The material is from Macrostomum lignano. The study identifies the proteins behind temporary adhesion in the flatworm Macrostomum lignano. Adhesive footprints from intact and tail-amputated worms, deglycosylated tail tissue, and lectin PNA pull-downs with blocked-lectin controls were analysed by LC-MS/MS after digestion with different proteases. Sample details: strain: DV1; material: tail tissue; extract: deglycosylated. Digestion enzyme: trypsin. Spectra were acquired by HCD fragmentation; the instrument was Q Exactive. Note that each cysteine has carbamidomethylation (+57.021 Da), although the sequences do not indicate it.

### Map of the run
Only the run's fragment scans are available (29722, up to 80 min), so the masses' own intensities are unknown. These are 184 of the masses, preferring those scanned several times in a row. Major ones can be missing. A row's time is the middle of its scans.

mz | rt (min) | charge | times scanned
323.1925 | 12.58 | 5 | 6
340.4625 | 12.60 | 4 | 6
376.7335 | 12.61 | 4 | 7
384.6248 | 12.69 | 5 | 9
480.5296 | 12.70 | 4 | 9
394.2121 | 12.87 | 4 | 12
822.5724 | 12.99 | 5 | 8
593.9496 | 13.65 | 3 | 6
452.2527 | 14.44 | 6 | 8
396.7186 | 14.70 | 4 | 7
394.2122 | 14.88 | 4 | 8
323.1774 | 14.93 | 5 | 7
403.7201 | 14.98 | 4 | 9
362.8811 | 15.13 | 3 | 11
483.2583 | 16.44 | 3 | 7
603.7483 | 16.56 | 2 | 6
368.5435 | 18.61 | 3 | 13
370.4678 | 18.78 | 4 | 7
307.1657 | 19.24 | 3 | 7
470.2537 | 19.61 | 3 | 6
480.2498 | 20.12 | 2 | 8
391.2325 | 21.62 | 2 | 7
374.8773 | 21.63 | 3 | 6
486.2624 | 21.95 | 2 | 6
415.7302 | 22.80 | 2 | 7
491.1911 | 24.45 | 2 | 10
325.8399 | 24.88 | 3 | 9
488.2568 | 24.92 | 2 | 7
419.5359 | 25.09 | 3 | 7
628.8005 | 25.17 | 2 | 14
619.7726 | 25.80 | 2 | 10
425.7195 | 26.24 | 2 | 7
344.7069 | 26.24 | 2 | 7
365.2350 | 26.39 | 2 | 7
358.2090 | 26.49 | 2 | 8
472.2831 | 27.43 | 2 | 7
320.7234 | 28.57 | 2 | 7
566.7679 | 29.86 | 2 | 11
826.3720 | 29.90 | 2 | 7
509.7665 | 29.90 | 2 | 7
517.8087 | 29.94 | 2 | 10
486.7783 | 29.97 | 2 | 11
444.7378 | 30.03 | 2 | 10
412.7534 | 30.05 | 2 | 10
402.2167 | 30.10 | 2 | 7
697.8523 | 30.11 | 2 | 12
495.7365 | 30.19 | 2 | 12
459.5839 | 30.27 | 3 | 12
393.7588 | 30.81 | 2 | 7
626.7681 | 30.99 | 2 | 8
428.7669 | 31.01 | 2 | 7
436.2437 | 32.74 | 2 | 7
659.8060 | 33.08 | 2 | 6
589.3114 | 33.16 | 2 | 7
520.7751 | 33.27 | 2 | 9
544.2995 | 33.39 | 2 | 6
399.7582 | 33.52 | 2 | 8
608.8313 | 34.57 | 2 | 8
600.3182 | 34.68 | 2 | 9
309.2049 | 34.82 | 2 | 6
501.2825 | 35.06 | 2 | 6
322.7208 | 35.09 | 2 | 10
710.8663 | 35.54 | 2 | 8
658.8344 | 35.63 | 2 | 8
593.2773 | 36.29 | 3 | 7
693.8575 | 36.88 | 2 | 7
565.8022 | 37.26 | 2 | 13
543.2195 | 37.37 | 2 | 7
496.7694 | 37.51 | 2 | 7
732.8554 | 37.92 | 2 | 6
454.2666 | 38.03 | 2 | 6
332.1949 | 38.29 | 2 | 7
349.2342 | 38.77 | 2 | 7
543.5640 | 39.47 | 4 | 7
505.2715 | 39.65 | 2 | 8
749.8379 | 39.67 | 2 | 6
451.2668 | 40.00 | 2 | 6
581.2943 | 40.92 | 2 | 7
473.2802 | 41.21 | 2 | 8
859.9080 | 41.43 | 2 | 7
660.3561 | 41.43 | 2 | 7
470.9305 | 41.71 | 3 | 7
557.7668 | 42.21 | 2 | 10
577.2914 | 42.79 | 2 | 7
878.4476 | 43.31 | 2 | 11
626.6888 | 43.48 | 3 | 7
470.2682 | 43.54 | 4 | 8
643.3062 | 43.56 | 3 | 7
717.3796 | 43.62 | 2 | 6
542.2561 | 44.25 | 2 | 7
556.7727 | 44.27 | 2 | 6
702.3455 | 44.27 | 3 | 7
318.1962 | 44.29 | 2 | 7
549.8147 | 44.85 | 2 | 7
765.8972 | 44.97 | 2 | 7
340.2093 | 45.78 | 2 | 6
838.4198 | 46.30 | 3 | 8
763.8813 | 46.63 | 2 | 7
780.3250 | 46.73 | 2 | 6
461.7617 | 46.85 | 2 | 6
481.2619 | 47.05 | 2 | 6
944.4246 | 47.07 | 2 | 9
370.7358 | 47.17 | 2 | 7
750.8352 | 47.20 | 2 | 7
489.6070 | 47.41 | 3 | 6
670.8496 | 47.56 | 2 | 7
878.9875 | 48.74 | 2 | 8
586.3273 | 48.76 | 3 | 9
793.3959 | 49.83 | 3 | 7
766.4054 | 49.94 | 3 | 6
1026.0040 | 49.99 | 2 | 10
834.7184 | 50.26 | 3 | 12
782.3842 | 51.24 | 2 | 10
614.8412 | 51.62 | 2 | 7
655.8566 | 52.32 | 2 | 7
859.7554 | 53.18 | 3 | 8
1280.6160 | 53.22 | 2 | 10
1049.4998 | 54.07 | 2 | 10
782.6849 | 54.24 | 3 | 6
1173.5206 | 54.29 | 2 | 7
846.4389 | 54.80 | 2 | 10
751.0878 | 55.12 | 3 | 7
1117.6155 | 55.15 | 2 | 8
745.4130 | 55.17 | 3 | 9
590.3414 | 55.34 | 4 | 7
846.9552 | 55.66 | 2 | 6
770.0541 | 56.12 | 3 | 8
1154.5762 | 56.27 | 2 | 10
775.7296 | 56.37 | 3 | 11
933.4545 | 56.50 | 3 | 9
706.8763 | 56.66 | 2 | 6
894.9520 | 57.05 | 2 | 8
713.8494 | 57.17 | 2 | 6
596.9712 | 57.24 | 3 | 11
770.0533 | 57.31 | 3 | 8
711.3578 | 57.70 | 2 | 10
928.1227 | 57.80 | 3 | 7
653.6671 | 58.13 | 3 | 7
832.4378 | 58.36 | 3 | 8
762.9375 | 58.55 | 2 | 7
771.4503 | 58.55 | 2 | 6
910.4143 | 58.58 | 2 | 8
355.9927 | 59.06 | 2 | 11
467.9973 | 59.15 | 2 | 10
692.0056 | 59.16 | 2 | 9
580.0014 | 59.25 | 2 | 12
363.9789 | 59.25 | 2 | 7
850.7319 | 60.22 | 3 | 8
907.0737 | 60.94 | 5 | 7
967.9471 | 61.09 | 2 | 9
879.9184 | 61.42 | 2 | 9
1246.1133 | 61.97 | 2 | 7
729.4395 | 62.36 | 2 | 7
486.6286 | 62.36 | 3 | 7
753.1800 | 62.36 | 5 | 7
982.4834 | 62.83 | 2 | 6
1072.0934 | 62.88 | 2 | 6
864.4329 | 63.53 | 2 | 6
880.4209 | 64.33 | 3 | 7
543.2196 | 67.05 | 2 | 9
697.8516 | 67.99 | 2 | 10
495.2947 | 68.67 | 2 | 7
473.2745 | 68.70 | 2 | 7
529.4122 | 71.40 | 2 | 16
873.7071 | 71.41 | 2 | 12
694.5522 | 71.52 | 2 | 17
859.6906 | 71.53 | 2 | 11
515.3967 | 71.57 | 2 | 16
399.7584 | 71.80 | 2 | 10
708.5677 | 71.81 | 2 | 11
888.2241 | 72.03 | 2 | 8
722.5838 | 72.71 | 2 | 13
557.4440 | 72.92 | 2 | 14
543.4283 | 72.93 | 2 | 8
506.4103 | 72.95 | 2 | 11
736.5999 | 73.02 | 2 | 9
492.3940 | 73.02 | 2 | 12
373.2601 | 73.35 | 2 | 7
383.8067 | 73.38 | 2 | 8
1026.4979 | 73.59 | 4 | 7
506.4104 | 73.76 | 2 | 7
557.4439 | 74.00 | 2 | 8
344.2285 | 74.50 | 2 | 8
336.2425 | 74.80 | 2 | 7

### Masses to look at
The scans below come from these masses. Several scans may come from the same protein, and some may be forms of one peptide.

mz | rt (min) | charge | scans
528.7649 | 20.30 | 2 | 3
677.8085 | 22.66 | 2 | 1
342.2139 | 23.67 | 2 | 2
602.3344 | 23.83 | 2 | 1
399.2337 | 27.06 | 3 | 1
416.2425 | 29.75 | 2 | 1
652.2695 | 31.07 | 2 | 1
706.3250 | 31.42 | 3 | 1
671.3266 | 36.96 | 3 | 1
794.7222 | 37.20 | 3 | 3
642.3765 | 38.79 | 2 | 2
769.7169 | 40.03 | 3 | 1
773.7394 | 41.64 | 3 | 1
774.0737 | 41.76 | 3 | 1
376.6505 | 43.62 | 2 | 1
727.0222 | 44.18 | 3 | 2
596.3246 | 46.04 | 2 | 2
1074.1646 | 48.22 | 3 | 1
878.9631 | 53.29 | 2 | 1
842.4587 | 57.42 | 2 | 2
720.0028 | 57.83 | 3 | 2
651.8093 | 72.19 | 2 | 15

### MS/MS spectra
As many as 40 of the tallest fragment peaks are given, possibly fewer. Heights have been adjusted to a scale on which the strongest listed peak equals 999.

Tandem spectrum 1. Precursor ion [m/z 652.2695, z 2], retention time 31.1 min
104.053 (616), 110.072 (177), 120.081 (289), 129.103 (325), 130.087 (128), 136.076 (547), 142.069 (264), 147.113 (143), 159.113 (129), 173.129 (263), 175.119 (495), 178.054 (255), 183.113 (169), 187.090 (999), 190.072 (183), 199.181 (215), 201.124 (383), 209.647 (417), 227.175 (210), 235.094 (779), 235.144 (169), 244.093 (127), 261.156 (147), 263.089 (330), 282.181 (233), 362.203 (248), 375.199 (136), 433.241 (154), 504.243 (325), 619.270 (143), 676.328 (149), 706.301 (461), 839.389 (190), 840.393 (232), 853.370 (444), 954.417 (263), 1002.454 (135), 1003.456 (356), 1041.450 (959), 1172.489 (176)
Peptide: MMSTFSDEAER
How sure: 0.99
Labelled peaks: 104.053 (M immonium), 120.081 (F immonium), 175.119 (y1), 235.094 (a2), 263.089 (b2), 375.199 (y3), 504.243 (y4), 619.270 (y5), 706.301 (y6), 853.370 (y7), 954.417 (y8), 1041.450 (y9), 1172.489 (y10)
Another precursor seems to contribute: ISVYYNEATGGK [z=2] - 147.113 (y1), 201.124 (b2), 261.156 (y3), 362.203 (y4), 433.241 (y5), 676.328 (y7), 839.389 (y8), 1002.454 (y9)

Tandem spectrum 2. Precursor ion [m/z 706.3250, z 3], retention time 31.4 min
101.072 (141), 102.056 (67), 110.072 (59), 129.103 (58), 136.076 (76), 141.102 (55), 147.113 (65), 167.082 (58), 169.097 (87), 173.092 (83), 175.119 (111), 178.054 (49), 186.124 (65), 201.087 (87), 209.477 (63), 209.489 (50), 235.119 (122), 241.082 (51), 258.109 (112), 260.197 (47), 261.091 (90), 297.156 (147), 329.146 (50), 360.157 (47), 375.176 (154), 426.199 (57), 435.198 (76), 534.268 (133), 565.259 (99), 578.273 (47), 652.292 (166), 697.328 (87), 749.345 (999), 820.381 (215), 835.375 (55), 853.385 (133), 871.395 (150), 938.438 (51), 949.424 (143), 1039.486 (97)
Peptide: AEPHVYSSPAQEAPSGMMAR picked at isotope +1
How sure: 0.98
Labelled peaks: 101.072 (Q immonium), 102.056 (E immonium), 110.072 (H immonium), 136.076 (Y immonium), 141.102 (internal PA-CO), 169.097 (internal PA), 173.092 (a2), 175.119 (y1), 201.087 (b2), 235.119 (internal PH), 258.109 (internal QE), 297.156 (internal PAQ), 329.146 (internal AQE), 375.176 (y7^2), 426.199 (internal PAQE), 435.198 (b4), 534.268 (b5), 565.259 (y5), 652.292 (y6), 697.328 (b6), 749.345 (y7), 820.381 (y8), 853.385 (b8-H2O), 871.395 (b8), 949.424 (y9), 1039.486 (b10)

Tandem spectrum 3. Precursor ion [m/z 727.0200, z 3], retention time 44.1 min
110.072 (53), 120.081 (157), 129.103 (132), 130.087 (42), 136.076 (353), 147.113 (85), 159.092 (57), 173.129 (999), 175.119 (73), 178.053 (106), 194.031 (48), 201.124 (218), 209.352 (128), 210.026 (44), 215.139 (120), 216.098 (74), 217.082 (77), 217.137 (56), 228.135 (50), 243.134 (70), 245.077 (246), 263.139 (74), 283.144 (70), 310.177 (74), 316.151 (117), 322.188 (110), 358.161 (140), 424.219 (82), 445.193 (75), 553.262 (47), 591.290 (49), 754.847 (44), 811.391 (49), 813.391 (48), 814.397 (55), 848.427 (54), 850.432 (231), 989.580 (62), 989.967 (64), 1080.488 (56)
Peptide: SLDEILNADKDDPSLENYK
How sure: 0.99
Labelled peaks: 129.103 (y1-H2O), 130.087 (y1-NH3), 136.076 (Y immonium), 147.113 (y1), 173.129 (a2), 201.124 (b2), 215.139 (internal EI-CO), 217.082 (internal DE-CO), 228.135 (internal LN), 243.134 (internal EI), 245.077 (internal DE), 310.177 (y2), 316.151 (b3), 358.161 (internal LDE), 424.219 (y3), 445.193 (b4), 553.262 (y4), 754.847 (y13^2), 811.391 (y14^2), 850.432 (y7), 989.967 (y17^2), 1080.488 (y9)

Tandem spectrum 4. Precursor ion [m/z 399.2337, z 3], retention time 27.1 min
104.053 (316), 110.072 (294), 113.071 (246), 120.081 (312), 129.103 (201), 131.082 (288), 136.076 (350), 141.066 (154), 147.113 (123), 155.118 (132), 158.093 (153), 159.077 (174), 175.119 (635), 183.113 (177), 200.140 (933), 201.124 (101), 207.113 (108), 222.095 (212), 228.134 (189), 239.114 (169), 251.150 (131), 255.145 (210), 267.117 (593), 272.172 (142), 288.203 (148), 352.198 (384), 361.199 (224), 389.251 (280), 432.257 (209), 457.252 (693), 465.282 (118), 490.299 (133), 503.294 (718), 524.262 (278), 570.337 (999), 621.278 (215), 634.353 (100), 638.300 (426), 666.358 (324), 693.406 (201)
Peptide: LTHLPGSTTIR
How sure: 0.95
Labelled peaks: 110.072 (H immonium), 158.093 (y1-NH3), 175.119 (y1), 288.203 (y2), 352.198 (b3), 389.251 (y3), 465.282 (b4), 490.299 (y4), 634.353 (y6)

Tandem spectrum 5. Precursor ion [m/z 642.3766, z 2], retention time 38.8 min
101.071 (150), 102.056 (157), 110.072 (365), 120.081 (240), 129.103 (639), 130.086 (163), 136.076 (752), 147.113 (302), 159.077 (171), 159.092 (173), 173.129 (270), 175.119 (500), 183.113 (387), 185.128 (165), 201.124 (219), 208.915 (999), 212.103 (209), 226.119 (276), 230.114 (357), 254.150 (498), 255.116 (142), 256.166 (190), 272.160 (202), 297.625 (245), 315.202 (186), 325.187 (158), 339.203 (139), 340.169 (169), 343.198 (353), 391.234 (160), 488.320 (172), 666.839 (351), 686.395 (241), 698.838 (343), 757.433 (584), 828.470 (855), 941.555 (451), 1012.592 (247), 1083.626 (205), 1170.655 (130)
Peptide: ISAALAANNGLLR
How sure: 0.99
Labelled peaks: 159.077 (internal SA), 173.129 (a2), 175.119 (y1), 183.113 (b2-H2O), 185.128 (internal AL), 201.124 (b2), 212.103 (internal SAA-H2O), 230.114 (internal SAA), 254.150 (b3-H2O), 256.166 (internal AAL), 272.160 (b3), 315.202 (a4), 325.187 (b4-H2O), 343.198 (b4), 686.395 (y6), 757.433 (y7), 828.470 (y8), 941.555 (y9), 1012.592 (y10), 1083.626 (y11), 1170.655 (y12)

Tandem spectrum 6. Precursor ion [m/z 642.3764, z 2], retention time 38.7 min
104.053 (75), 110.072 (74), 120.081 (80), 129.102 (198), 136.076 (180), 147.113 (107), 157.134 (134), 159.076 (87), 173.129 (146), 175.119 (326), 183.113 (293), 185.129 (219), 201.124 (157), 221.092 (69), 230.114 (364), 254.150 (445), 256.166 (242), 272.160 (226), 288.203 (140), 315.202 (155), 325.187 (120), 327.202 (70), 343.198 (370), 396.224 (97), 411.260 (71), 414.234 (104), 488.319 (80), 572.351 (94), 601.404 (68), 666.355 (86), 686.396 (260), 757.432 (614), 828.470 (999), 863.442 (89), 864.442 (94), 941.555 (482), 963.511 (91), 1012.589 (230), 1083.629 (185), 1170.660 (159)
Same precursor as scan 5 and at about the same time. Recurring here: scan 5's y1, y6, y7, y8, y9, y10, y11 and y12.
Peptide: ISAALAANNGLLR
How sure: 0.99
Labelled peaks: 157.134 (internal AL-CO), 159.076 (internal SA), 173.129 (a2), 175.119 (y1), 183.113 (b2-H2O), 185.129 (internal AL), 201.124 (b2), 230.114 (internal SAA), 254.150 (b3-H2O), 256.166 (internal AAL), 272.160 (b3), 288.203 (y2), 315.202 (a4), 325.187 (b4-H2O), 327.202 (internal AALA), 343.198 (b4), 572.351 (y5), 686.396 (y6), 757.432 (y7), 828.470 (y8), 941.555 (y9), 1012.589 (y10), 1083.629 (y11), 1170.660 (y12)

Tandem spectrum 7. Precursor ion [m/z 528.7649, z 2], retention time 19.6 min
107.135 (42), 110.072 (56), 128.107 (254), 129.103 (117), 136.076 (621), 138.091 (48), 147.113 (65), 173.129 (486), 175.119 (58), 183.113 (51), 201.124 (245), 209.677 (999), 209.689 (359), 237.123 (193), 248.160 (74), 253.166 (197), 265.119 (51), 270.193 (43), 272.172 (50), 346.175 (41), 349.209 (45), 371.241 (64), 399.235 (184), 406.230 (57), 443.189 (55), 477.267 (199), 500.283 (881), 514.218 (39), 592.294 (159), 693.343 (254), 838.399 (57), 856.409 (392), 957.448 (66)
Peptide: VTYTDAGTTK
How sure: 0.99
Labelled peaks: 129.103 (y1-H2O), 136.076 (Y immonium), 147.113 (y1), 173.129 (a2), 183.113 (b2-H2O), 201.124 (b2), 237.123 (internal TY-CO), 248.160 (y2), 265.119 (internal TY), 346.175 (b3-H2O), 349.209 (y3), 406.230 (y4), 477.267 (y5), 592.294 (y6), 693.343 (y7), 838.399 (y8-H2O), 856.409 (y8), 957.448 (y9)

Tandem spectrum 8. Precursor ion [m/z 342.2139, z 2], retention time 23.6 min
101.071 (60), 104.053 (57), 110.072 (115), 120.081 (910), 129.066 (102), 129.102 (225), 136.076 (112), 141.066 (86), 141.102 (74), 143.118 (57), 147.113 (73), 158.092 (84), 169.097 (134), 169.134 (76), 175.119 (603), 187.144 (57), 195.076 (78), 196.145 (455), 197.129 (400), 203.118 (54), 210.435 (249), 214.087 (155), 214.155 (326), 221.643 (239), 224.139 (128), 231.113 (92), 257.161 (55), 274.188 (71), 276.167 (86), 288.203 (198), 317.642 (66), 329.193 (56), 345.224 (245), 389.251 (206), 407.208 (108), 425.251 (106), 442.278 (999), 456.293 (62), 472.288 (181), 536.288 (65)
Peptide: GALGPLR
How sure: 0.45
Alternatives: GLAGPLR [0.15]
The fragments do not clearly separate these candidates.
Labelled peaks for the first candidate: 101.071 (a2), 129.066 (b2), 158.092 (y1-NH3), 175.119 (y1), 214.155 (a3), 221.643 (y4^2), 224.139 (b3-H2O), 288.203 (y2), 425.251 (y4-NH3), 442.278 (y4)

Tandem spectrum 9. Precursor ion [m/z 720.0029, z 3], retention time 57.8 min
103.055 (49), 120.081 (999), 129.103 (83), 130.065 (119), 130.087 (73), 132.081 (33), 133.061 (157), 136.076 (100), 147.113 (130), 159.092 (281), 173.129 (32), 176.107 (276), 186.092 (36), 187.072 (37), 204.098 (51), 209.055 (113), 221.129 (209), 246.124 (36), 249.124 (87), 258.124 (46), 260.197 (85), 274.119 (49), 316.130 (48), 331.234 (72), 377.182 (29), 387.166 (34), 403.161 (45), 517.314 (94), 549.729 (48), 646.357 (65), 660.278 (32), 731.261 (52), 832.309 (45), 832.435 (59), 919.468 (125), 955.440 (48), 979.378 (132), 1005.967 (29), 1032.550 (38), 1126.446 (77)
Peptide: FTDDDRNDFLSWEWAIK
How sure: 0.99
Labelled peaks: 120.081 (F immonium), 129.103 (y1-H2O), 130.087 (y1-NH3), 147.113 (y1), 159.092 (W immonium), 221.129 (a2), 246.124 (internal SW-CO), 249.124 (b2), 258.124 (internal WA), 260.197 (y2), 274.119 (internal SW), 316.130 (internal WE), 331.234 (y3), 387.166 (internal EWA), 403.161 (internal SWE), 517.314 (y4), 646.357 (y5), 832.435 (y6), 919.468 (y7), 955.440 (y15^2), 979.378 (b8), 1005.967 (y16^2), 1032.550 (y8), 1126.446 (b9)

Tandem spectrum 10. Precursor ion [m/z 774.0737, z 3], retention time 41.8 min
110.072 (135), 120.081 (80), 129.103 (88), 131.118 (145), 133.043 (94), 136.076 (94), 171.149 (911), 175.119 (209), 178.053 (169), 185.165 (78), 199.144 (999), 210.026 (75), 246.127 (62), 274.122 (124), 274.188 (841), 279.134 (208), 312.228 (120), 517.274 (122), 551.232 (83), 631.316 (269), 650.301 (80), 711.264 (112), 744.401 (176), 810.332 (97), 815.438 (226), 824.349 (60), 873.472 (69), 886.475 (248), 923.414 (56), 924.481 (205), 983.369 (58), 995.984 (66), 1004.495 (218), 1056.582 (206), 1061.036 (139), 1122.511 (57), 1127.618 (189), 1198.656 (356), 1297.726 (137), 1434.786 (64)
Peptide: VVICGGGNGAHVAAGLAALNGADVR picked at isotope +1
How sure: 0.99
Labelled peaks: 110.072 (H immonium), 133.043 (C(cam) immonium), 171.149 (a2), 175.119 (y1), 199.144 (b2), 246.127 (internal IC-CO), 274.122 (internal IC), 274.188 (y2), 312.228 (b3), 517.274 (y5), 631.316 (y6), 744.401 (y7), 815.438 (y8), 886.475 (y9), 924.481 (y21^2), 995.984 (y22-NH3^2), 1004.495 (y22^2), 1056.582 (y11), 1061.036 (y23^2), 1127.618 (y12), 1198.656 (y13), 1297.726 (y14), 1434.786 (y15)

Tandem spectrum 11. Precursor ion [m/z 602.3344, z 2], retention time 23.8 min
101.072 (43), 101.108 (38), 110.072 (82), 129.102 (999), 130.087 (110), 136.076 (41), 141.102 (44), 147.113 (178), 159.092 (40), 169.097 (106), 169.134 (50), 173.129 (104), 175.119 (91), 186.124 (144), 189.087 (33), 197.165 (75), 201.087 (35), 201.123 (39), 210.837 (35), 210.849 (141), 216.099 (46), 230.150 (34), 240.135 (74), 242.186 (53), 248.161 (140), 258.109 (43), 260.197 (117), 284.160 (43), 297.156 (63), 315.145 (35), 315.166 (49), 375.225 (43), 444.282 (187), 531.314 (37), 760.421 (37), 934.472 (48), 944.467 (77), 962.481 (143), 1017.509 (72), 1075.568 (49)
Peptide: KISDTQGVDLK
How sure: 0.99
Labelled peaks: 101.072 (Q immonium), 101.108 (a1), 129.102 (y1-H2O), 130.087 (y1-NH3), 147.113 (y1), 242.186 (b2), 260.197 (y2), 375.225 (y3), 531.314 (y5), 760.421 (y7), 944.467 (b9), 962.481 (y9), 1075.568 (y10)

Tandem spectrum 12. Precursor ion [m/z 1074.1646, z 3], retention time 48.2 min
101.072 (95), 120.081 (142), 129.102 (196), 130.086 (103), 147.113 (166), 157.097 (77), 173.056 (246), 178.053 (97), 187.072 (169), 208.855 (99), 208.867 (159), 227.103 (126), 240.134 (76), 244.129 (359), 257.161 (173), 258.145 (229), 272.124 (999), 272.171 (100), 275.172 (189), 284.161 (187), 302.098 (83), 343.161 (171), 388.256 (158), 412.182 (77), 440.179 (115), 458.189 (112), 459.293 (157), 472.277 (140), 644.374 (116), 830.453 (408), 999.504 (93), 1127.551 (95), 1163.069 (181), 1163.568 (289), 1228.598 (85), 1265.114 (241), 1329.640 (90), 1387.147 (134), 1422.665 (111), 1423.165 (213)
Peptide: unassigned

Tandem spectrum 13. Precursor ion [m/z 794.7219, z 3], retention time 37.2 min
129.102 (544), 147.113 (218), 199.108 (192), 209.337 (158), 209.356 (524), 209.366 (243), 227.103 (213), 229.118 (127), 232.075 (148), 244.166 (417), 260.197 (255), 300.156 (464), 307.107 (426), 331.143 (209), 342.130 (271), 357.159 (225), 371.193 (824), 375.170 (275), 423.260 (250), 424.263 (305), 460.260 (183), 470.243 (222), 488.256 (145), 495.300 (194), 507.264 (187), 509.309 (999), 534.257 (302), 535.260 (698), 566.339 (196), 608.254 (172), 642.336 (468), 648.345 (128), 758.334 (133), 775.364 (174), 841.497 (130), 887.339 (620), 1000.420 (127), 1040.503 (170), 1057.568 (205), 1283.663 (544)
Peptide: (ac)-AEKGDNDDLVPEDTGFKPPAPK
How sure: 0.90
Labelled peaks: 129.102 (y1-H2O), 147.113 (y1), 244.166 (y2), 342.130 (internal PED), 371.193 (b3), 509.309 (y5), 642.336 (y12^2), 841.497 (y8), 887.339 (b8), 1000.420 (b9), 1057.568 (y10), 1283.663 (y12)

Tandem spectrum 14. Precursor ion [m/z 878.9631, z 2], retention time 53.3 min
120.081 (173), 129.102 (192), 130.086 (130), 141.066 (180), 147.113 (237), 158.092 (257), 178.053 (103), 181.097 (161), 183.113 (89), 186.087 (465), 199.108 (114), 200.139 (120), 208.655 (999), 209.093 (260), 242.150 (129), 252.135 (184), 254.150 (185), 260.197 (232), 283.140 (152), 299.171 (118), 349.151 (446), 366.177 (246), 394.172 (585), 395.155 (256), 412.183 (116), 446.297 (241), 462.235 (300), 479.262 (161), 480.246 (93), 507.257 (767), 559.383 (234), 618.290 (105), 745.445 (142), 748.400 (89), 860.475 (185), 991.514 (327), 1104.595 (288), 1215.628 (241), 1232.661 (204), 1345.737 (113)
Peptide: EPANIQLMDADLSVLK
How sure: 0.99
Labelled peaks: 129.102 (y1-H2O), 130.086 (y1-NH3), 147.113 (y1), 158.092 (internal AN-CO), 186.087 (internal AN), 199.108 (a2), 209.093 (b2-H2O), 242.150 (internal IQ), 260.197 (y2), 283.140 (internal PAN), 299.171 (internal ANI), 394.172 (b4-H2O), 395.155 (b4-NH3), 412.183 (b4), 446.297 (y4), 507.257 (b5-H2O), 559.383 (y5), 745.445 (y7), 748.400 (b7-H2O), 860.475 (y8), 991.514 (y9), 1104.595 (y10), 1215.628 (y11-NH3), 1232.661 (y11), 1345.737 (y12)

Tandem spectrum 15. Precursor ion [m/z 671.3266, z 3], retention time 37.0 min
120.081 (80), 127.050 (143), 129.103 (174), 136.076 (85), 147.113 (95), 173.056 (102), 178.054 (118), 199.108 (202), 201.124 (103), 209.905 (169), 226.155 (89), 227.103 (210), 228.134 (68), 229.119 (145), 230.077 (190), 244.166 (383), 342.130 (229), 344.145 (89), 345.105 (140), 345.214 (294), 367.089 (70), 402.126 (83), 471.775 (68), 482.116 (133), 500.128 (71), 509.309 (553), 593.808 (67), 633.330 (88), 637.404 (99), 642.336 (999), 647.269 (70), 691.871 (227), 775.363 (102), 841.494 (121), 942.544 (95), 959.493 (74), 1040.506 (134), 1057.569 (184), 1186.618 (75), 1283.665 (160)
Against scan 13, the neutral mass is about 370.19 Da lighter. Shared peaks include scan 13's y1, y2, y5, y8, y10, y12 and y12^2.
Peptide: GDNDDLVPEDTGFKPPAPK
How sure: 0.99
Labelled peaks: 120.081 (F immonium), 129.103 (y1-H2O), 147.113 (y1), 173.056 (b2), 199.108 (internal PE-CO), 201.124 (internal DL-CO), 226.155 (y2-H2O), 227.103 (internal PE), 229.119 (internal DL), 230.077 (internal DN), 244.166 (y2), 342.130 (internal PED), 344.145 (internal DDL), 345.105 (internal DND), 402.126 (b4), 471.775 (y9^2), 500.128 (b5-NH3), 509.309 (y5), 593.808 (y11^2), 633.330 (y12-H2O^2), 637.404 (y6), 642.336 (y12^2), 647.269 (internal PEDTGF), 691.871 (y13^2), 841.494 (y8), 942.544 (y9), 1057.569 (y10), 1186.618 (y11), 1283.665 (y12)

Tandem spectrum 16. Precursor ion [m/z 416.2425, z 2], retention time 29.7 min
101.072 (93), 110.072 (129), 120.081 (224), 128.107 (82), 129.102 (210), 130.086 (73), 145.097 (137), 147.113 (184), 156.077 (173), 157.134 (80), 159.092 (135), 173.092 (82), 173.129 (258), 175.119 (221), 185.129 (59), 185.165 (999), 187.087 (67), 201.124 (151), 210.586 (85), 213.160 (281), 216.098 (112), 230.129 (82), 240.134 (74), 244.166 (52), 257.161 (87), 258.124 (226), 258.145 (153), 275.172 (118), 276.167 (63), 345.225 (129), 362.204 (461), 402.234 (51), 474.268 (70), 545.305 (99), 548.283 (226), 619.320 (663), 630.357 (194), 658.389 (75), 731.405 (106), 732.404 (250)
Peptide: VLAWSQK
How sure: 0.99
Labelled peaks: 101.072 (Q immonium), 129.102 (y1-H2O), 130.086 (y1-NH3), 147.113 (y1), 157.134 (internal LA-CO), 159.092 (W immonium), 185.129 (internal LA), 185.165 (a2), 213.160 (b2), 216.098 (internal SQ), 230.129 (internal AW-CO), 257.161 (y2-H2O), 258.124 (internal AW), 258.145 (y2-NH3), 275.172 (y2), 362.204 (y3), 548.283 (y4), 619.320 (y5), 732.404 (y6)

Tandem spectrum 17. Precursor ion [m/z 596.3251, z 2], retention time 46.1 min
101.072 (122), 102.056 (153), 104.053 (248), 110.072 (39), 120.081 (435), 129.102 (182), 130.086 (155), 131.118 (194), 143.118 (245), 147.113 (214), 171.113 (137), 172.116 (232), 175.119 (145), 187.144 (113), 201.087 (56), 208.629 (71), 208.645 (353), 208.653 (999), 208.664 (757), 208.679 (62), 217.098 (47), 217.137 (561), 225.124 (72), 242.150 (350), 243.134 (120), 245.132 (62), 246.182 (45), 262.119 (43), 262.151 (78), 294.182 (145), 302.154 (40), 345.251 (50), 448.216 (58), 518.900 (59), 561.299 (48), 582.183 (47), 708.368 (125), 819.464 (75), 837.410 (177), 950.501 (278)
Peptide: IQIEFLGESR
How sure: 0.99
Labelled peaks: 101.072 (Q immonium), 102.056 (E immonium), 120.081 (F immonium), 175.119 (y1), 225.124 (b2-NH3), 242.150 (b2), 262.151 (y2), 448.216 (y4), 561.299 (y5), 708.368 (y6), 837.410 (y7), 950.501 (y8)

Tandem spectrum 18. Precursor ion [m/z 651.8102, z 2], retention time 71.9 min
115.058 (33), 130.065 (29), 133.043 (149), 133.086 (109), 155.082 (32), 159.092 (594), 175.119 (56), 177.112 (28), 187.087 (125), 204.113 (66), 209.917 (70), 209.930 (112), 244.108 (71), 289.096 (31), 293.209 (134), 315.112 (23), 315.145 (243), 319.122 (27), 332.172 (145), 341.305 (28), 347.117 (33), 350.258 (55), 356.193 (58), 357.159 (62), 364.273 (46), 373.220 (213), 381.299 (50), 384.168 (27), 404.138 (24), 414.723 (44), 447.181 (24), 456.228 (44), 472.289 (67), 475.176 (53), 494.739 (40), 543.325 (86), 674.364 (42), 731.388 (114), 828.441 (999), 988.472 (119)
Peptide: none found

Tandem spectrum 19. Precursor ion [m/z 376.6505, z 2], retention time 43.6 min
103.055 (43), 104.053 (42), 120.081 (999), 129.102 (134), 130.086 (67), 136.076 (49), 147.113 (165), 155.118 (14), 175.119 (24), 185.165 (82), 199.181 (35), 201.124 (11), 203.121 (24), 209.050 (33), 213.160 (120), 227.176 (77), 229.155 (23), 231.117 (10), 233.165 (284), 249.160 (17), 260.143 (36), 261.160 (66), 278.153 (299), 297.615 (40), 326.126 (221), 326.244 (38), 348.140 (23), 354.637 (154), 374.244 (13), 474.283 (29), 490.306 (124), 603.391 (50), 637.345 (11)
Peptide: unassigned

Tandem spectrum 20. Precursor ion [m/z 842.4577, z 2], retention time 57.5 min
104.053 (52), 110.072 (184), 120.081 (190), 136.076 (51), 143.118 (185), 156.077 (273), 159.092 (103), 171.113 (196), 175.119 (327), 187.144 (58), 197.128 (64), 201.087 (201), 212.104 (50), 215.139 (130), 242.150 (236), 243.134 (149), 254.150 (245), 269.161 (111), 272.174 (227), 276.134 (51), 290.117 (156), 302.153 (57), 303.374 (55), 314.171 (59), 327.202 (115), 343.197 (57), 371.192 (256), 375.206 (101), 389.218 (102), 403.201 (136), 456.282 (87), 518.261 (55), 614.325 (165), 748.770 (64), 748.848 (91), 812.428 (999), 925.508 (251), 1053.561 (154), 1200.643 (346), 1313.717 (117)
Peptide: GIAEIFQLPTPNIDR
How sure: 0.99
Labelled peaks: 120.081 (F immonium), 143.118 (a2), 171.113 (b2), 175.119 (y1), 201.087 (internal AE), 212.104 (internal PN), 215.139 (internal EI-CO), 242.150 (b3), 243.134 (internal EI), 276.134 (internal FQ), 314.171 (internal IAE), 343.197 (a4), 371.192 (b4), 389.218 (internal IFQ), 518.261 (internal EIFQ), 614.325 (y5), 812.428 (y7), 925.508 (y8), 1053.561 (y9), 1200.643 (y10), 1313.717 (y11)

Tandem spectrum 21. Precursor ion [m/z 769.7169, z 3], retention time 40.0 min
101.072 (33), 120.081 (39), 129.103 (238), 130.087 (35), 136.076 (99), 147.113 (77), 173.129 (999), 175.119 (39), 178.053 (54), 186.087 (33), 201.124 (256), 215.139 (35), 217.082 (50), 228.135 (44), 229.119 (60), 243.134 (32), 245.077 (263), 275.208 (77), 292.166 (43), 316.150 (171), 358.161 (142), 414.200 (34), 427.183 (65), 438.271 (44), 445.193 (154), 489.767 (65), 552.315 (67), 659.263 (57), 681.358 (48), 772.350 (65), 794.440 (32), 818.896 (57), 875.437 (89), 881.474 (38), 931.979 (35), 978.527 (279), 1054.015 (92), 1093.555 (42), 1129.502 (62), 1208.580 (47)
Relative to scan 3, this peptide measures about 128.09 Da heavier. Recurring here: that scan's b2, b3, b4 and y1. Shifted by that mass: scan 3's y2 to 438.271 (y3 here), y3 to 552.315 (y4 here), y4 to 681.358 (y5 here), y7 to 978.527 (y8 here), y9 to 1208.580 (y10 here).
Peptide: SLDEILNADKDDPSLENYKK
How sure: 0.99
Labelled peaks: 129.103 (y1-H2O), 130.087 (y1-NH3), 136.076 (Y immonium), 147.113 (y1), 173.129 (a2), 186.087 (internal NA), 201.124 (b2), 215.139 (internal EI-CO), 217.082 (internal DE-CO), 228.135 (internal LN), 229.119 (internal LD), 243.134 (internal EI), 245.077 (internal DE), 275.208 (y2), 292.166 (internal YK), 316.150 (b3), 358.161 (internal LDE), 414.200 (internal LNAD), 427.183 (b4-H2O), 438.271 (y3), 445.193 (b4), 489.767 (y8^2), 552.315 (y4), 681.358 (y5), 794.440 (y6), 818.896 (y14^2), 875.437 (y15^2), 881.474 (y7), 931.979 (y16^2), 978.527 (y8), 1054.015 (y18^2), 1093.555 (y9), 1208.580 (y10)

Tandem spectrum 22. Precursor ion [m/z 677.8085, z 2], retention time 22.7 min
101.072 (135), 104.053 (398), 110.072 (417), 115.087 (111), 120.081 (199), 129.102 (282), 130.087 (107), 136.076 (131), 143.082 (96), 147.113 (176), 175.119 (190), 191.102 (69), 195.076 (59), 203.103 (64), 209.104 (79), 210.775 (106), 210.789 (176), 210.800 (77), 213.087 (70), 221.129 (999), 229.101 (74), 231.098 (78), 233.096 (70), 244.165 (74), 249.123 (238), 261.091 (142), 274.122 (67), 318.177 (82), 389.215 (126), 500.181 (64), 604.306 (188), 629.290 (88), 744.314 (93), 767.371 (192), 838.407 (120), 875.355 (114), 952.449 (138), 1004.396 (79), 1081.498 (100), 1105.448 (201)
Peptide: AAMENAYSQAGNK
How sure: 0.99
Labelled peaks: 101.072 (Q immonium), 104.053 (M immonium), 115.087 (a2), 129.102 (y1-H2O), 130.087 (y1-NH3), 136.076 (Y immonium), 143.082 (b2), 147.113 (y1), 274.122 (b3), 318.177 (y3), 389.215 (y4), 500.181 (b5-NH3), 604.306 (y6), 767.371 (y7), 838.407 (y8), 952.449 (y9), 1081.498 (y10)

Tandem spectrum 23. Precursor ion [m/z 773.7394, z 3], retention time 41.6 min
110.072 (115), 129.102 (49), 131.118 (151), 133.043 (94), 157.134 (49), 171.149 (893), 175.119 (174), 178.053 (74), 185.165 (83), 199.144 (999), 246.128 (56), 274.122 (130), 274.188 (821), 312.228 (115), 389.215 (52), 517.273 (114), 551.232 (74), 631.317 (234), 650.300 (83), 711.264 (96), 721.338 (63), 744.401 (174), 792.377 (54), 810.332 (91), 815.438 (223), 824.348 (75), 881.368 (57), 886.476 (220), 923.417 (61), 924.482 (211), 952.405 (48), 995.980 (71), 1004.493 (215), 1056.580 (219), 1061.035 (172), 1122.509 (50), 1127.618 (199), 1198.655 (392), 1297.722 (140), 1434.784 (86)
Peptide: VVICGGGNGAHVAAGLAALNGADVR
How sure: 0.99
Labelled peaks: 110.072 (H immonium), 133.043 (C(cam) immonium), 171.149 (a2), 175.119 (y1), 199.144 (b2), 246.128 (internal IC-CO), 274.122 (internal IC), 274.188 (y2), 312.228 (b3), 389.215 (y3), 517.273 (y5), 631.317 (y6), 744.401 (y7), 815.438 (y8), 886.476 (y9), 924.482 (y21^2), 995.980 (y22-NH3^2), 1004.493 (y22^2), 1056.580 (y11), 1061.035 (y23^2), 1127.618 (y12), 1198.655 (y13), 1297.722 (y14), 1434.784 (y15)

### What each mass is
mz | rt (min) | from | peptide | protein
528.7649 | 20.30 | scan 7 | VTYTDAGTTK | Stress-induced-phosphoprotein 1 (A0A1I8GH11)
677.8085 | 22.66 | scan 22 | AAMENAYSQAGNK | Stress-induced-phosphoprotein 1 (A0A1I8GH11)
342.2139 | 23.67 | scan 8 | GALGPLR (only a guess) | -
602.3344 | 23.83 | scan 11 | KISDTQGVDLK | Stress-induced-phosphoprotein 1 (A0A1I8GH11)
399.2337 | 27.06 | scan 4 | LTHLPGSTTIR | Neuroglian (A0A267ESH5)
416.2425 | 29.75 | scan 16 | VLAWSQK | Stress-induced-phosphoprotein 1 (A0A1I8GH11)
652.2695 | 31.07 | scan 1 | MMSTFSDEAER | Stress-induced-phosphoprotein 1 (A0A1I8GH11)
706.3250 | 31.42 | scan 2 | AEPHVYSSPAQEAPSGMMAR picked at isotope +1 | Transmembrane protein (A0A1I8JL64)
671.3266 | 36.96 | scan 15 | GDNDDLVPEDTGFKPPAPK | Transmembrane protein (A0A1I8JL64)
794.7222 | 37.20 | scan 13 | (ac)-AEKGDNDDLVPEDTGFKPPAPK | Transmembrane protein (A0A1I8JL64)
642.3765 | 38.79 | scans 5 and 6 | ISAALAANNGLLR | Stress-induced-phosphoprotein 1 (A0A1I8GH11)
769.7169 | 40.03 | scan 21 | SLDEILNADKDDPSLENYKK | Transmembrane protein (A0A1I8JL64)
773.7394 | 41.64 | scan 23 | VVICGGGNGAHVAAGLAALNGADVR | Stress-induced-phosphoprotein 1 (A0A1I8GH11)
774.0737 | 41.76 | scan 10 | VVICGGGNGAHVAAGLAALNGADVR picked at isotope +1 | Stress-induced-phosphoprotein 1 (A0A1I8GH11)
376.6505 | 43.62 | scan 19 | unknown | -
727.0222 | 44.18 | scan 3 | SLDEILNADKDDPSLENYK | Transmembrane protein (A0A1I8JL64)
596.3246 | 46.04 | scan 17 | IQIEFLGESR | Transmembrane protein (A0A1I8JL64)
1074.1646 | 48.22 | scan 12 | unknown | -
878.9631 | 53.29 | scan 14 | EPANIQLMDADLSVLK | Transmembrane protein (A0A1I8JL64)
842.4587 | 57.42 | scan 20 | GIAEIFQLPTPNIDR | Stress-induced-phosphoprotein 1 (A0A1I8GH11)
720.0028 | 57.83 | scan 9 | FTDDDRNDFLSWEWAIK | Transmembrane protein (A0A1I8JL64)
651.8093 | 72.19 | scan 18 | unknown | -

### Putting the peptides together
- Scans 1, 5, 6, 7, 10, 11, 16, 20, 22 and 23: 8 peptides of Stress-induced-phosphoprotein 1 (A0A1I8GH11). These scans cover residues 420-432, 864-922, 1121-1131 and 1201-1222 of its 1374 residues.
- Scans 2, 3, 9, 13, 14, 15, 17 and 21: 8 peptides of Transmembrane protein (A0A1I8JL64). These scans cover residues 2-43, 66-91, 146-165 and 174-190 of its 454 residues.